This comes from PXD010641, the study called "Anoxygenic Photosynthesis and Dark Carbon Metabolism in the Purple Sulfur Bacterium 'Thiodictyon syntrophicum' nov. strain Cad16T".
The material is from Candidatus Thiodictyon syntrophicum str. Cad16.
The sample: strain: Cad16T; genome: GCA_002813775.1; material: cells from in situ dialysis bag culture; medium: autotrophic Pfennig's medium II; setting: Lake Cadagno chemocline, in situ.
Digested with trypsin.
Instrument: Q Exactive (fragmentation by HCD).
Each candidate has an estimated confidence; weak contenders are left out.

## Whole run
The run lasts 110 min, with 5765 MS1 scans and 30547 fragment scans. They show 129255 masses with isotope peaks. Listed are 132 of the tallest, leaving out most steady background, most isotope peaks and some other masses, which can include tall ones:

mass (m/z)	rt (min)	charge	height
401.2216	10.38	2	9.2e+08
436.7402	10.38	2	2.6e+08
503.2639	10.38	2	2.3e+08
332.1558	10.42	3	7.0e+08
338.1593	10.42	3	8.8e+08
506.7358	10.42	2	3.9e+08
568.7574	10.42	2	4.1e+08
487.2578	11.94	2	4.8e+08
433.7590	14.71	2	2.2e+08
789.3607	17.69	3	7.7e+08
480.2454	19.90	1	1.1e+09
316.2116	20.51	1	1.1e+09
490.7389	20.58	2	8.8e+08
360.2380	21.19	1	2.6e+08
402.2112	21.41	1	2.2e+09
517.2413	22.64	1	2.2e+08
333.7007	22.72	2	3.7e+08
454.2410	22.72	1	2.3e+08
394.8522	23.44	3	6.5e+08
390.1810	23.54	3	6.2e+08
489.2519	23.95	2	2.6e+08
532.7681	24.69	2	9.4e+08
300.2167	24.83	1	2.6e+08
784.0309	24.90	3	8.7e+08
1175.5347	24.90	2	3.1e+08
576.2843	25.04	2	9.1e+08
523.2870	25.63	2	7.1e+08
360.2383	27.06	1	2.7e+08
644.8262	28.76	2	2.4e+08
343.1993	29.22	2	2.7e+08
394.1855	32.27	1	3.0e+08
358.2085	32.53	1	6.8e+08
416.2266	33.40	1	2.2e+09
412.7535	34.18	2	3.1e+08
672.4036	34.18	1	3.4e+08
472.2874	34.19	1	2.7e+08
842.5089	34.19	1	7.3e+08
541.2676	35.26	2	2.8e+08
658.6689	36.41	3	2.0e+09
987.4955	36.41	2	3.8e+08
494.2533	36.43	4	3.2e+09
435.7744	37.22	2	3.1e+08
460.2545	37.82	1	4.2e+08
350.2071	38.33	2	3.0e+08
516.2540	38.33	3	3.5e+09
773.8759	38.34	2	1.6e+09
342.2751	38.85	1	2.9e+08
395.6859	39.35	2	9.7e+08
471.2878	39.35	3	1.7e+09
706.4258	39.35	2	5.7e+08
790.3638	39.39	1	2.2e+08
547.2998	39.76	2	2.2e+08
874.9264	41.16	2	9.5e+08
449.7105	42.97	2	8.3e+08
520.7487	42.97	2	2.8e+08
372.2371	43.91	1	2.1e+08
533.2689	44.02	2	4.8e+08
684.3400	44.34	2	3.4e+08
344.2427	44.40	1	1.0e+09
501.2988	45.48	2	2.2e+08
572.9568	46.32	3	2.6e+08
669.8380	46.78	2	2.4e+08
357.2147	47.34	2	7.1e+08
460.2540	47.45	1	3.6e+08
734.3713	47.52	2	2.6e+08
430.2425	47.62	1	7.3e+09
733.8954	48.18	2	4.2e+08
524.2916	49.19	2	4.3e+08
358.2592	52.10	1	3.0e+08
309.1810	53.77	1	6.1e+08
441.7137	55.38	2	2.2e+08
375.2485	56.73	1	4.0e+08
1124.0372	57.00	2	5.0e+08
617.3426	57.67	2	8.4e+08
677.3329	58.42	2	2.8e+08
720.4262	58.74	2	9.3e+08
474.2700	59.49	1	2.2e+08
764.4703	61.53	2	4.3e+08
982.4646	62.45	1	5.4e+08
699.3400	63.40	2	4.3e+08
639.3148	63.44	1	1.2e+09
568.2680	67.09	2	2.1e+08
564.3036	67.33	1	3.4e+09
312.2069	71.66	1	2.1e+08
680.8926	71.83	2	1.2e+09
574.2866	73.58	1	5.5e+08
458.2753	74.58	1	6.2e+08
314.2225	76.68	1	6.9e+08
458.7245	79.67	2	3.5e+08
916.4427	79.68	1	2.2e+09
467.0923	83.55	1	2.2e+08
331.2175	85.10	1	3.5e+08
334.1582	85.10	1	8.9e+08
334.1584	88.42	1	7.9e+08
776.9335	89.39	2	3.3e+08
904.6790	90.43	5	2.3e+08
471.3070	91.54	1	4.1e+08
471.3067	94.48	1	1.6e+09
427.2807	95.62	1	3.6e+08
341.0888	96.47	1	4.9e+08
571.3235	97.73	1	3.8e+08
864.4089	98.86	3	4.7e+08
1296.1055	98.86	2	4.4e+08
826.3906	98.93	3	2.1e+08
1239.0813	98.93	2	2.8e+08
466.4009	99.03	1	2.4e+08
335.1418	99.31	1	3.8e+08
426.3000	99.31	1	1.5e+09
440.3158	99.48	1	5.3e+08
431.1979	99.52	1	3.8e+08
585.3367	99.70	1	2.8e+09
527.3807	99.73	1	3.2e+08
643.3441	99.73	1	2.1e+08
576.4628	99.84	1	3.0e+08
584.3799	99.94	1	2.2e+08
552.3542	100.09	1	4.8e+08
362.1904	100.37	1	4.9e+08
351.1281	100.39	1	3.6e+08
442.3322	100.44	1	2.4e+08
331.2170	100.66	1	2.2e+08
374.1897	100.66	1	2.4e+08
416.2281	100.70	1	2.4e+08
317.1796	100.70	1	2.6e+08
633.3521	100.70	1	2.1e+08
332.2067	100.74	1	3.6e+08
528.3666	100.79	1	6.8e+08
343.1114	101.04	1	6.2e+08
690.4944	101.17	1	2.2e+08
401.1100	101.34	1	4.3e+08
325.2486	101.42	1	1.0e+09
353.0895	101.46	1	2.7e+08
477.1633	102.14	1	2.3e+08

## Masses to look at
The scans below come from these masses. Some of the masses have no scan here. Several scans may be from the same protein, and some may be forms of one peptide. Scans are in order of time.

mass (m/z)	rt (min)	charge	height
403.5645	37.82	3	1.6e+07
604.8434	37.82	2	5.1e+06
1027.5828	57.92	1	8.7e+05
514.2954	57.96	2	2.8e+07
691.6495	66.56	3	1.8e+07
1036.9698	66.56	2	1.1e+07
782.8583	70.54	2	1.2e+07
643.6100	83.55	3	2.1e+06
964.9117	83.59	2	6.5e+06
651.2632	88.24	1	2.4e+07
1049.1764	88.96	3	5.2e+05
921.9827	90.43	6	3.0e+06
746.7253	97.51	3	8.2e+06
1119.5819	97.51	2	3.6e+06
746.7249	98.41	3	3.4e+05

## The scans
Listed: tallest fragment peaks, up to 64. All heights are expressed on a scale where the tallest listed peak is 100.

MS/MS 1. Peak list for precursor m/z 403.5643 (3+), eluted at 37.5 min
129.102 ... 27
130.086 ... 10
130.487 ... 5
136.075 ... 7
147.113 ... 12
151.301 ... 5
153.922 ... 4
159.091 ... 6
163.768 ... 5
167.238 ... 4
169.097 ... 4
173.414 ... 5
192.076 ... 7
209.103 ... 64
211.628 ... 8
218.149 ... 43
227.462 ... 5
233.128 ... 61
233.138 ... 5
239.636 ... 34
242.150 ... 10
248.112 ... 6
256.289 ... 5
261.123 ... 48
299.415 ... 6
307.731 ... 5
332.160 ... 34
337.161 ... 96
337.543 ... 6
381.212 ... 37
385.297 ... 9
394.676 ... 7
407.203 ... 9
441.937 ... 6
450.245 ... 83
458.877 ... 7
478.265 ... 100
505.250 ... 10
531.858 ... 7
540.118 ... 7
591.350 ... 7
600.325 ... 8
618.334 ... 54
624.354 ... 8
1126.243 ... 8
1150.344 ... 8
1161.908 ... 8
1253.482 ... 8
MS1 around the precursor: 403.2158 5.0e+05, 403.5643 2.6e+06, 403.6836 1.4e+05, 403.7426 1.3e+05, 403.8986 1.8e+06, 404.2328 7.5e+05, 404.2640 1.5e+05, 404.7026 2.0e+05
Proposed peptide: AHQLPALPYAK [99%]
Protein: Superoxide dismutase (THSYN_22720, A0A2K8UD25, Candidatus Thiodictyon)
Peak assignments: y(1)-H2O (129.102), y(1)-NH3 (130.086), Imm-Y (136.075), y(1) (147.113), internal PA (169.097), b(2) (209.103), y(2) (218.149), internal PY-CO (233.128), y(4)++ (239.636), internal QL (242.150), internal PY (261.123), internal PYA (332.160), b(3) (337.161), y(3) (381.212), b(4) (450.245), y(4) (478.265), y(5) (591.350), b(6)-H2O (600.325), b(6) (618.334)

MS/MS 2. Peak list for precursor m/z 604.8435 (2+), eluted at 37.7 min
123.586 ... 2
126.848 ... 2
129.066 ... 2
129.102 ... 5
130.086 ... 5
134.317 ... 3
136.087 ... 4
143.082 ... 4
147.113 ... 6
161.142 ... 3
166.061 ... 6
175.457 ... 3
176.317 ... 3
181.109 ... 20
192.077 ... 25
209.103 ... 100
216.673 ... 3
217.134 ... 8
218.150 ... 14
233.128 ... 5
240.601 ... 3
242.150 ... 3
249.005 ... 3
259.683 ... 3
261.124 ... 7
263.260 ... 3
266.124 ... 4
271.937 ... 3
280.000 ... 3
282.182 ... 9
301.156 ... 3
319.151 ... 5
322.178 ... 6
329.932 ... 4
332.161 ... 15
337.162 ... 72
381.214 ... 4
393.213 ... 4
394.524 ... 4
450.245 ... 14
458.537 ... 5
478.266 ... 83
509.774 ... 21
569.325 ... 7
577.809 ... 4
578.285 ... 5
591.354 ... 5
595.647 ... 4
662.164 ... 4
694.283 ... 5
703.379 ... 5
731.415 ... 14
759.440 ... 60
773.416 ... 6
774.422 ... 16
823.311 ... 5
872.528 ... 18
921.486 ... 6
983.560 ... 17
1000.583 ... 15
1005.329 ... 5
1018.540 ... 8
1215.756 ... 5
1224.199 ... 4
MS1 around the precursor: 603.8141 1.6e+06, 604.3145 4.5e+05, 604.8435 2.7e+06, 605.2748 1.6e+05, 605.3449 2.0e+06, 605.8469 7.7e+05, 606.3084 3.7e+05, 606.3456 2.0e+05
The same neutral mass as scan 1, in a different charge state and at about the same time. Shared peaks include scan 1's b(2), b(3), b(4), y(1), y(2), y(3), y(4) and y(5).
Proposed peptide: AHQLPALPYAK [99%]
Protein: Superoxide dismutase (THSYN_22720, A0A2K8UD25, Candidatus Thiodictyon)
Peak assignments: y(1)-H2O (129.102), y(1)-NH3 (130.086), y(1) (147.113), a(2) (181.109), b(2) (209.103), y(2) (218.150), internal PY-CO (233.128), internal QL (242.150), internal PY (261.124), internal HQ (266.124), internal LPA (282.182), b(6)-NH3++ (301.156), b(3)-H2O (319.151), internal PYA (332.161), b(3) (337.162), y(3) (381.214), b(4) (450.245), y(4) (478.266), y(10)++ (569.325), y(5) (591.354), b(7) (731.415), y(7) (759.440), y(8) (872.528), y(9)-NH3 (983.560), y(9) (1000.583)

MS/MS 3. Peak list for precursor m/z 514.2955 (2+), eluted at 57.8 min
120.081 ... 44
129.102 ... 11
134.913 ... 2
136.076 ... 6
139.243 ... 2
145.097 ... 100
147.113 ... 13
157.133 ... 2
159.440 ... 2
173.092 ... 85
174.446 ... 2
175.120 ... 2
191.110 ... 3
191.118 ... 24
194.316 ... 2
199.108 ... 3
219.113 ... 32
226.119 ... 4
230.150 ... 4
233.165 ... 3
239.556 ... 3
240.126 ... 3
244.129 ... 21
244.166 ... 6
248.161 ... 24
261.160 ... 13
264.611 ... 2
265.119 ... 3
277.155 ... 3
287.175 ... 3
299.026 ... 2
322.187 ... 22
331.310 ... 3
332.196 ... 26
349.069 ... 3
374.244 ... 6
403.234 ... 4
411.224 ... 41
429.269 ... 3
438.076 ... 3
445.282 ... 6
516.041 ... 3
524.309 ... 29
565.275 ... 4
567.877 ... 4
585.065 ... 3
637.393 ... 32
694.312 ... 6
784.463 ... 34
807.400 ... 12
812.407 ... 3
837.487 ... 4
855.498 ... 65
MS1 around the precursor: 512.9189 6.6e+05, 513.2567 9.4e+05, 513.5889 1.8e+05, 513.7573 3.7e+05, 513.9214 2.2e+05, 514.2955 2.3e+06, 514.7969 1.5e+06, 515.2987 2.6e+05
Proposed peptide: TAAFLLYTK [99%]
Protein: Porin domain-containing protein (THSYN_28225, A0A2K8UHC5, Candidatus Thiodictyon)
Peak assignments: Imm-F (120.081), y(1)-H2O (129.102), Imm-Y (136.076), a(2) (145.097), y(1) (147.113), b(2) (173.092), internal AF-CO (191.118), internal AF (219.113), b(3)-H2O (226.119), y(2)-H2O (230.150), internal FL-CO (233.165), b(3) (244.129), y(2) (248.161), internal FL (261.160), internal YT (265.119), internal LY (277.155), internal AFL (332.196), internal FLL (374.244), internal AAFL (403.234), y(3) (411.224), internal AFLL (445.282), y(4) (524.309), y(5) (637.393), y(6) (784.463), y(7)-H2O (837.487), y(7) (855.498)

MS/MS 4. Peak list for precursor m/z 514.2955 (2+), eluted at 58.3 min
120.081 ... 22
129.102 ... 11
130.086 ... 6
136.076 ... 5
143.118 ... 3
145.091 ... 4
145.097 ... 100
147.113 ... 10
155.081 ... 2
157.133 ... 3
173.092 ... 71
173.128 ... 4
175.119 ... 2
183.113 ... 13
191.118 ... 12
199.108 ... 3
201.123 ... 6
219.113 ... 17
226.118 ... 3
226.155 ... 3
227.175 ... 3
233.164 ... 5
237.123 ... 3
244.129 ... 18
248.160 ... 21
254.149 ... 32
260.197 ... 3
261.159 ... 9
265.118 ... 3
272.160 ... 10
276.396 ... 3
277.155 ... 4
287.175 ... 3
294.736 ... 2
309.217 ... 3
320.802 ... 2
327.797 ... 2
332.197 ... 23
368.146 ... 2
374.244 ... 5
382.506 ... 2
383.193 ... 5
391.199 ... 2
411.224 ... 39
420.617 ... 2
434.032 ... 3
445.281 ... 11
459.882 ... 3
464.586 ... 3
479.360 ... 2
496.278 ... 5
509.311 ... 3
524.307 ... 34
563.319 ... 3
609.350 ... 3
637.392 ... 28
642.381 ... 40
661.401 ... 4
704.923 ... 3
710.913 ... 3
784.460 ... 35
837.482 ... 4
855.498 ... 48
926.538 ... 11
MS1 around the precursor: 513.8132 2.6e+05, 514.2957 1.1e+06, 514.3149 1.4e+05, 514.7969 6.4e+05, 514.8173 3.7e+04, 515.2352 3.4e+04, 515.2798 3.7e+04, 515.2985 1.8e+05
The same precursor as scan 3. Recurring here: scan 3's b(3), y(1), y(2), y(3), y(4), y(5), y(6) and y(7).
Proposed peptide: TAAFLLYTK [99%]
Protein: Porin domain-containing protein (THSYN_28225, A0A2K8UHC5, Candidatus Thiodictyon)
Peak assignments: Imm-F (120.081), y(1)-H2O (129.102), y(1)-NH3 (130.086), Imm-Y (136.076), a(2) (145.097), y(1) (147.113), b(2)-H2O (155.081), b(2) (173.092), internal AF-CO (191.118), internal AF (219.113), b(3)-H2O (226.118), internal LL (227.175), internal FL-CO (233.164), internal YT-CO (237.123), b(3) (244.129), y(2) (248.160), internal FL (261.159), internal YT (265.118), internal LY (277.155), internal AFL (332.197), internal FLL (374.244), b(4) (391.199), y(3) (411.224), internal AFLL (445.281), y(4) (524.307), y(5) (637.392), y(6) (784.460), y(7)-H2O (837.482), y(7) (855.498), y(8) (926.538)

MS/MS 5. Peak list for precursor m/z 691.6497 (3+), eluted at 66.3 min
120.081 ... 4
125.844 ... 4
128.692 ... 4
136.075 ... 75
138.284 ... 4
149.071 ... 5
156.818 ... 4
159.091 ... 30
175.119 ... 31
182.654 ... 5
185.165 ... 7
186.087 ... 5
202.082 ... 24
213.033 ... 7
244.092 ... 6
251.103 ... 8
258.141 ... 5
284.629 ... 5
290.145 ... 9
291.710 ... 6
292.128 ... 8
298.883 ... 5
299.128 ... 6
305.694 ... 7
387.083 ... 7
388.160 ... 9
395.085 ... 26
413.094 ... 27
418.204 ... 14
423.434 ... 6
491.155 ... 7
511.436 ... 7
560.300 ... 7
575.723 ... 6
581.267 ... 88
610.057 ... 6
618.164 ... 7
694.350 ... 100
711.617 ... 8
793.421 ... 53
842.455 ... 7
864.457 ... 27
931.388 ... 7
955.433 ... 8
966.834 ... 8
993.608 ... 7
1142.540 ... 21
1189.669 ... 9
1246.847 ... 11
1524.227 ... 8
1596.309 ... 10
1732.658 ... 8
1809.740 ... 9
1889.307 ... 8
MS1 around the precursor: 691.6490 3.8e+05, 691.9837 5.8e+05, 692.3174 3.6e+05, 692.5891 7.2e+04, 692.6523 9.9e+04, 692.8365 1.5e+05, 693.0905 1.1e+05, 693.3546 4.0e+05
Proposed peptide: SNWETQNADYAVLYQDR [99%]
Protein: Porin domain-containing protein (THSYN_28225, A0A2K8UHC5, Candidatus Thiodictyon)
Peak assignments: Imm-Y (136.075), Imm-W (159.091), y(1) (175.119), internal NA (186.087), b(2) (202.082), internal QD (244.092), y(2) (290.145), internal YQ (292.128), b(3) (388.160), y(3) (418.204), y(4) (581.267), y(5) (694.350), y(6) (793.421), y(7) (864.457), b(8) (931.388), y(9) (1142.540)

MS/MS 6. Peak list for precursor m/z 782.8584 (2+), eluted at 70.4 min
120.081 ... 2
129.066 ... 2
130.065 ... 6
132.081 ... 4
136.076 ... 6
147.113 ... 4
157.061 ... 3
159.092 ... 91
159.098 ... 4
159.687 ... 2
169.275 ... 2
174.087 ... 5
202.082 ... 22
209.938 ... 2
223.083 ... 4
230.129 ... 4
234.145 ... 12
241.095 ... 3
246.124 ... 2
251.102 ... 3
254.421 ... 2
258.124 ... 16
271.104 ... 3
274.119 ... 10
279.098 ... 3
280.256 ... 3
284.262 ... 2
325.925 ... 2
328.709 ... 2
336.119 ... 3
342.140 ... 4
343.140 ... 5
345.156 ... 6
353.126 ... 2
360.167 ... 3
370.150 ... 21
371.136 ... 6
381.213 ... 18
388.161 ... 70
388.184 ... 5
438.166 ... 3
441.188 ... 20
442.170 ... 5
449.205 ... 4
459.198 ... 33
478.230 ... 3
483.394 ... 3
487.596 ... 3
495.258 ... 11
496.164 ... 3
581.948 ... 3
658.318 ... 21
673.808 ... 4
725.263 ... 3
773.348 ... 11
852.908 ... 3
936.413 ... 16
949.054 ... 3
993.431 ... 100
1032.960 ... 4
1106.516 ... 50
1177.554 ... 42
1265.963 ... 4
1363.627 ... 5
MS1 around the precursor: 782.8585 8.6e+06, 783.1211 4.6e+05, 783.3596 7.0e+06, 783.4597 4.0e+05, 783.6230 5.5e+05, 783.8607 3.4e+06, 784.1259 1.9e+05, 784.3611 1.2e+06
Proposed peptide: NSWAIGYDYNFSK [99%]
Protein: Porin domain-containing protein (THSYN_28225, A0A2K8UHC5, Candidatus Thiodictyon)
Peak assignments: Imm-F (120.081), Imm-Y (136.076), y(1) (147.113), Imm-W (159.092), a(2) (174.087), b(2) (202.082), internal WA-CO (230.129), y(2) (234.145), internal SW-CO (246.124), internal YD-CO (251.102), internal WA (258.124), internal SW (274.119), internal YD (279.098), internal GYD (336.119), internal SWA (345.156), a(3) (360.167), b(3)-H2O (370.150), b(3)-NH3 (371.136), y(3) (381.213), b(3) (388.161), b(4)-H2O (441.188), b(4)-NH3 (442.170), internal IGYD (449.205), b(4) (459.198), y(4)-NH3 (478.230), y(4) (495.258), y(5) (658.318), y(11)-NH3++ (673.808), y(6) (773.348), y(7) (936.413), y(8) (993.431), y(9) (1106.516), y(10) (1177.554), y(11) (1363.627)

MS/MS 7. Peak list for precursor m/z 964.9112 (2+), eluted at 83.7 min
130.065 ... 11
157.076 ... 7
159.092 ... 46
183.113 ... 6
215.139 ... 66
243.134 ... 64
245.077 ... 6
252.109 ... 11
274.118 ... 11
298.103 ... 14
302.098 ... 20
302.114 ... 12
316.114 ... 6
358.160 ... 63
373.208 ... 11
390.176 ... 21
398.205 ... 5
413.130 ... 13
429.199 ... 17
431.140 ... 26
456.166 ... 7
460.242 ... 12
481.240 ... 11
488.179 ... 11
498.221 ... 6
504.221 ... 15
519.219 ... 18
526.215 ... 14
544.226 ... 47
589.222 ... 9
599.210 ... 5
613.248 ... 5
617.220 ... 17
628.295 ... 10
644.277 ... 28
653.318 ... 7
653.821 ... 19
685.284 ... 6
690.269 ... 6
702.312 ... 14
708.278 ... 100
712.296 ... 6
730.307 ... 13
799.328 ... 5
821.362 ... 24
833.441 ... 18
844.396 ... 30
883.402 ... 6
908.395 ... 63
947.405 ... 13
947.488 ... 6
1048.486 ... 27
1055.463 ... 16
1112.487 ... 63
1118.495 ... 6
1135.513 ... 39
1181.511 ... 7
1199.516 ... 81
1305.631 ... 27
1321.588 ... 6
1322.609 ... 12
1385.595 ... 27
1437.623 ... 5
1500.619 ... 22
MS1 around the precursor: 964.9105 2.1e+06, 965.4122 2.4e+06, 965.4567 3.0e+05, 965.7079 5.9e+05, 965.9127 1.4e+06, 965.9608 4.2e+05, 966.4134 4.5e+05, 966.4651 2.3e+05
Proposed peptide: IEDADWSGFSIGM[Oxidation]NHSF [99%]
Protein: Porin domain-containing protein (THSYN_28225, A0A2K8UHC5, Candidatus Thiodictyon)
Peak assignments: Imm-W (159.092), a(2) (215.139), b(2) (243.134), internal ED (245.077), internal NH (252.109), internal WS (274.118), internal EDA-H2O (298.103), internal DAD (302.098), internal DW (302.114), internal EDA (316.114), b(3) (358.160), y(3) (390.176), b(4) (429.199), internal EDAD (431.140), internal GM[Oxidation]NH (456.166), internal DADW (488.179), y(4) (504.221), b(5)-H2O (526.215), b(5) (544.226), y(6)-CH4SO (644.277), y(6)-H2O (690.269), a(6) (702.312), y(6) (708.278), b(6)-H2O (712.296), b(6) (730.307), b(7)-H2O (799.328), y(7) (821.362), y(8)-CH4SO (844.396), y(8) (908.395), y(10)-CH4SO (1048.486), y(9) (1055.463), y(10) (1112.487), y(11)-CH4SO (1135.513), y(11)-H2O (1181.511), y(11) (1199.516), y(12) (1385.595), y(13) (1500.619)

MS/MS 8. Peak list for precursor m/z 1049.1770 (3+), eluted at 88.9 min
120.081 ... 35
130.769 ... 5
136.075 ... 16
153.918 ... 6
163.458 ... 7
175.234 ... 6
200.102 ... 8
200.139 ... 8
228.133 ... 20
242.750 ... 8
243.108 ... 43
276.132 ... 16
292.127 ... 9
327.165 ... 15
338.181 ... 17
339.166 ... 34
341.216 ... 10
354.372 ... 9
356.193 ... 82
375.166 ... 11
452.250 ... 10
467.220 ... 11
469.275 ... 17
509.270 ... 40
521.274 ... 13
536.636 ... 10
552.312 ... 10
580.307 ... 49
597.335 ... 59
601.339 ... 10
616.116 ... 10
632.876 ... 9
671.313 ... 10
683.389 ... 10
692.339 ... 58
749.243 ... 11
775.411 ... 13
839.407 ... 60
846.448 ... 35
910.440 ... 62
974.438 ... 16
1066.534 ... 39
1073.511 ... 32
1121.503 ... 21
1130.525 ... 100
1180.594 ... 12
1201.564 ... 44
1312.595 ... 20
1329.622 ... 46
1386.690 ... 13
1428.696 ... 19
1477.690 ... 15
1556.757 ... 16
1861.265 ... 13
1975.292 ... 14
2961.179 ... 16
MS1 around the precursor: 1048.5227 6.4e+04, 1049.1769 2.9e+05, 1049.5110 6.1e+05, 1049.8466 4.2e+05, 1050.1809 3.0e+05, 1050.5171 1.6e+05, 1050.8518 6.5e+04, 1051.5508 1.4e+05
Proposed peptide: QNILGAPTQSNGNFFQVQAGYAFGNNM[Oxidation]IK [99%]
Protein: Porin domain-containing protein (THSYN_28225, A0A2K8UHC5, Candidatus Thiodictyon)
Peak assignments: Imm-F (120.081), Imm-Y (136.075), internal QA (200.102), internal NI-CO (200.139), internal NI (228.133), b(2) (243.108), internal FQ (276.132), internal AGY (292.127), internal PTQ (327.165), b(3)-H2O (338.181), b(3)-NH3 (339.166), internal NIL (341.216), b(3) (356.193), internal NM[Oxidation]I (375.166), b(4)-NH3 (452.250), b(4) (469.275), b(5)-NH3 (509.270), y(4) (521.274), b(6)-NH3 (580.307), b(6) (597.335), y(6) (692.339), y(7)-CH4SO (775.411), y(7) (839.407), y(8)-CH4SO (846.448), y(8) (910.440), y(10)-CH4SO (1066.534), y(9) (1073.511), y(10) (1130.525), y(11) (1201.564), y(12)-NH3 (1312.595), y(12) (1329.622), y(13) (1428.696), y(14) (1556.757)

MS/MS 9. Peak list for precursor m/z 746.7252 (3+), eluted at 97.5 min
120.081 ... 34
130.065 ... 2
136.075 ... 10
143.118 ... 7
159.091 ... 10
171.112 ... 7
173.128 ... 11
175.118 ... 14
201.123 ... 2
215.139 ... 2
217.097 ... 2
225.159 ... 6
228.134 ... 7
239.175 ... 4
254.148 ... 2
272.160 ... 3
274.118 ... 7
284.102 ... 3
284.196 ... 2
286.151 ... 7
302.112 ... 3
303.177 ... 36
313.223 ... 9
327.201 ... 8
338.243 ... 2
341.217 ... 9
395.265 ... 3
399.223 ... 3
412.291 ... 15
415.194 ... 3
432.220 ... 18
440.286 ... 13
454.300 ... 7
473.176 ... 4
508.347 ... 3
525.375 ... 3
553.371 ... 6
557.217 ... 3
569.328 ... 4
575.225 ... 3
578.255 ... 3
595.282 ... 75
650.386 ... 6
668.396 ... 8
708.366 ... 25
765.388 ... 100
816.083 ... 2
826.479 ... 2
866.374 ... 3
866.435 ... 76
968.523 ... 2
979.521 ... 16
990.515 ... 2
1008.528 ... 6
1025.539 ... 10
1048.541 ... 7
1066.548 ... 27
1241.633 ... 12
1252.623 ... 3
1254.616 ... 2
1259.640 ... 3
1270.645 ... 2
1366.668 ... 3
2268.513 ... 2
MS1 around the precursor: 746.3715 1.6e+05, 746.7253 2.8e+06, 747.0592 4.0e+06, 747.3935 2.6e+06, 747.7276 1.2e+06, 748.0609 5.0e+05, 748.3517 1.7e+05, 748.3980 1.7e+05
Proposed peptide: VGLGLLDWNGFSLTGIYEQR [99%]
Protein: Porin domain-containing protein (THSYN_28225, A0A2K8UHC5, Candidatus Thiodictyon)
Peak assignments: Imm-F (120.081), Imm-Y (136.075), internal GL-CO (143.118), Imm-W (159.091), internal GL (171.112), internal SL-CO (173.128), y(1) (175.118), internal SL (201.123), internal LT (215.139), internal GLG (228.134), internal LTG-H2O (254.148), internal LTG (272.160), internal DW-CO (274.118), internal LGL (284.196), y(2)-NH3 (286.151), internal DW (302.112), y(2) (303.177), b(4) (327.201), internal GLGL (341.217), internal GLLD (399.223), a(5) (412.291), y(3)-NH3 (415.194), y(3) (432.220), b(5) (440.286), internal DWNG (473.176), a(6) (525.375), b(6) (553.371), y(4)-NH3 (578.255), y(4) (595.282), b(7)-H2O (650.386), b(7) (668.396), y(5) (708.366), y(6) (765.388), y(7) (866.435), b(9) (968.523), y(8) (979.521), b(10) (1025.539), y(9)-H2O (1048.541), y(9) (1066.548), b(12)-H2O (1241.633), y(11)-H2O (1252.623), b(12) (1259.640), y(11) (1270.645), y(12)-H2O (1366.668)

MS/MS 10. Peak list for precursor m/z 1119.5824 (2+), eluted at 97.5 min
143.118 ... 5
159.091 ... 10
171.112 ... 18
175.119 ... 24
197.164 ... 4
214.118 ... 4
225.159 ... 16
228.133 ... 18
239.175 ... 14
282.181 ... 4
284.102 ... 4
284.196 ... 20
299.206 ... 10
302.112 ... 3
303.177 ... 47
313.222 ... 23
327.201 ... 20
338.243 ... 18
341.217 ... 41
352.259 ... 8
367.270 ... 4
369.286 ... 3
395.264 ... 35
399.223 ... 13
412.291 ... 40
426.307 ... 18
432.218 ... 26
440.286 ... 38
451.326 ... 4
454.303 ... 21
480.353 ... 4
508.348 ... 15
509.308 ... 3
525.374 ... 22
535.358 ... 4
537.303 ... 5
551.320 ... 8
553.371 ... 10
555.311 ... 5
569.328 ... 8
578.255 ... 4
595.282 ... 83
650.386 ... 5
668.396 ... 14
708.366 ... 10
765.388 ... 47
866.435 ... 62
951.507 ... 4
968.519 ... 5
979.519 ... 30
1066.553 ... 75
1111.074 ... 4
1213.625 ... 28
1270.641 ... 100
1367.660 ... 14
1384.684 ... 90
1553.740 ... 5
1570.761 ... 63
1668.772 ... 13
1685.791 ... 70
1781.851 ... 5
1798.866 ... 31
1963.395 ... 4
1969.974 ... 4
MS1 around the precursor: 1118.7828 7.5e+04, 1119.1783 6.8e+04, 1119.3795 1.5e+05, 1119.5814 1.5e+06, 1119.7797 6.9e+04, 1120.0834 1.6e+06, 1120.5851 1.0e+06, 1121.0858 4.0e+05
The same neutral mass as scan 9, in a different charge state and at about the same time. Recurring here: that scan's y(3), y(4), y(5), y(6), y(7), y(8), y(9) and y(11).
Proposed peptide: VGLGLLDWNGFSLTGIYEQR [99%]
Protein: Porin domain-containing protein (THSYN_28225, A0A2K8UHC5, Candidatus Thiodictyon)
Peak assignments: internal GL-CO (143.118), Imm-W (159.091), internal GL (171.112), y(1) (175.119), internal GLG (228.133), internal LGL (284.196), a(4) (299.206), internal DW (302.112), y(2) (303.177), b(4) (327.201), internal GLGL (341.217), internal GLLD (399.223), a(5) (412.291), y(3) (432.218), b(5) (440.286), a(6) (525.374), b(6)-H2O (535.358), b(6) (553.371), y(4)-NH3 (578.255), y(4) (595.282), b(7)-H2O (650.386), b(7) (668.396), y(5) (708.366), y(6) (765.388), y(7) (866.435), b(9) (968.519), y(8) (979.519), y(9) (1066.553), precursor-NH3++ (1111.074), y(10) (1213.625), y(11) (1270.641), y(12)-NH3 (1367.660), y(12) (1384.684), y(13)-NH3 (1553.740), y(13) (1570.761), y(14)-NH3 (1668.772), y(14) (1685.791), y(15)-NH3 (1781.851), y(15) (1798.866)

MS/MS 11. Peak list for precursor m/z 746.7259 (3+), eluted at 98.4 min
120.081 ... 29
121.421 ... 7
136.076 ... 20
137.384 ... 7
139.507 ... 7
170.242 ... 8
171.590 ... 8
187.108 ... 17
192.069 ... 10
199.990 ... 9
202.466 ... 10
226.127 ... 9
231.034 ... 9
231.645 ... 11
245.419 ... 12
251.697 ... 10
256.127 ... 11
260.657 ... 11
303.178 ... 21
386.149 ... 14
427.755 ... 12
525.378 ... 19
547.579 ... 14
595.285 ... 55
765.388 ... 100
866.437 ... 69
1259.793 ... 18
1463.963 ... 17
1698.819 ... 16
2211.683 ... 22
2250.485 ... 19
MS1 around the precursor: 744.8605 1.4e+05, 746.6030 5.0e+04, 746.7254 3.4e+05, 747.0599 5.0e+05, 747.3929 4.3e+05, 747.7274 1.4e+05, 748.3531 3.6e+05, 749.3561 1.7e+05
Same precursor as scan 9. Shared peaks include that scan's y(2), y(4), y(6) and y(7).
Proposed peptide: VGLGLLDWNGFSLTGIYEQR [60%] or something else [40%]
Protein: Porin domain-containing protein (THSYN_28225, A0A2K8UHC5, Candidatus Thiodictyon), if the peptide is right
Peak assignments: Imm-F (120.081), Imm-Y (136.076), y(2) (303.178), y(4) (595.285), y(6) (765.388), y(7) (866.437)

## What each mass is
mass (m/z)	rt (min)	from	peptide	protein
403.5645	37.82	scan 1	AHQLPALPYAK	Superoxide dismutase (A0A2K8UD25)
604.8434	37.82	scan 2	AHQLPALPYAK	Superoxide dismutase (A0A2K8UD25)
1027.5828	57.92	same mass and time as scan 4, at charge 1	TAAFLLYTK	Porin domain-containing protein (A0A2K8UHC5)
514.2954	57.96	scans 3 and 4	TAAFLLYTK	Porin domain-containing protein (A0A2K8UHC5)
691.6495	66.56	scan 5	SNWETQNADYAVLYQDR	Porin domain-containing protein (A0A2K8UHC5)
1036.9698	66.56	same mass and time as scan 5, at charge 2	SNWETQNADYAVLYQDR	Porin domain-containing protein (A0A2K8UHC5)
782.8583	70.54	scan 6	NSWAIGYDYNFSK	Porin domain-containing protein (A0A2K8UHC5)
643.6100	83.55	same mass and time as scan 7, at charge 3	IEDADWSGFSIGM[Oxidation]NHSF	Porin domain-containing protein (A0A2K8UHC5)
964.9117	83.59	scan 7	IEDADWSGFSIGM[Oxidation]NHSF	Porin domain-containing protein (A0A2K8UHC5)
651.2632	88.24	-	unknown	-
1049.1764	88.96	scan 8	QNILGAPTQSNGNFFQVQAGYAFGNNM[Oxidation]IK	Porin domain-containing protein (A0A2K8UHC5)
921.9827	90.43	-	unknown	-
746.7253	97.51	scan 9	VGLGLLDWNGFSLTGIYEQR	Porin domain-containing protein (A0A2K8UHC5)
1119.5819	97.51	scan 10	VGLGLLDWNGFSLTGIYEQR	Porin domain-containing protein (A0A2K8UHC5)
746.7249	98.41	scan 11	VGLGLLDWNGFSLTGIYEQR (uncertain)	Porin domain-containing protein (A0A2K8UHC5), if the peptide is right

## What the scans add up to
- Scans 3, 4, 5, 6, 7, 8, 9 and 10: 6 peptides of Porin domain-containing protein (THSYN_28225, A0A2K8UHC5, Candidatus Thiodictyon). These scans cover residues 402-418, 428-476, 520-532, 534-542 and 547-563 of its 563 residues. Scan 11 may belong here too.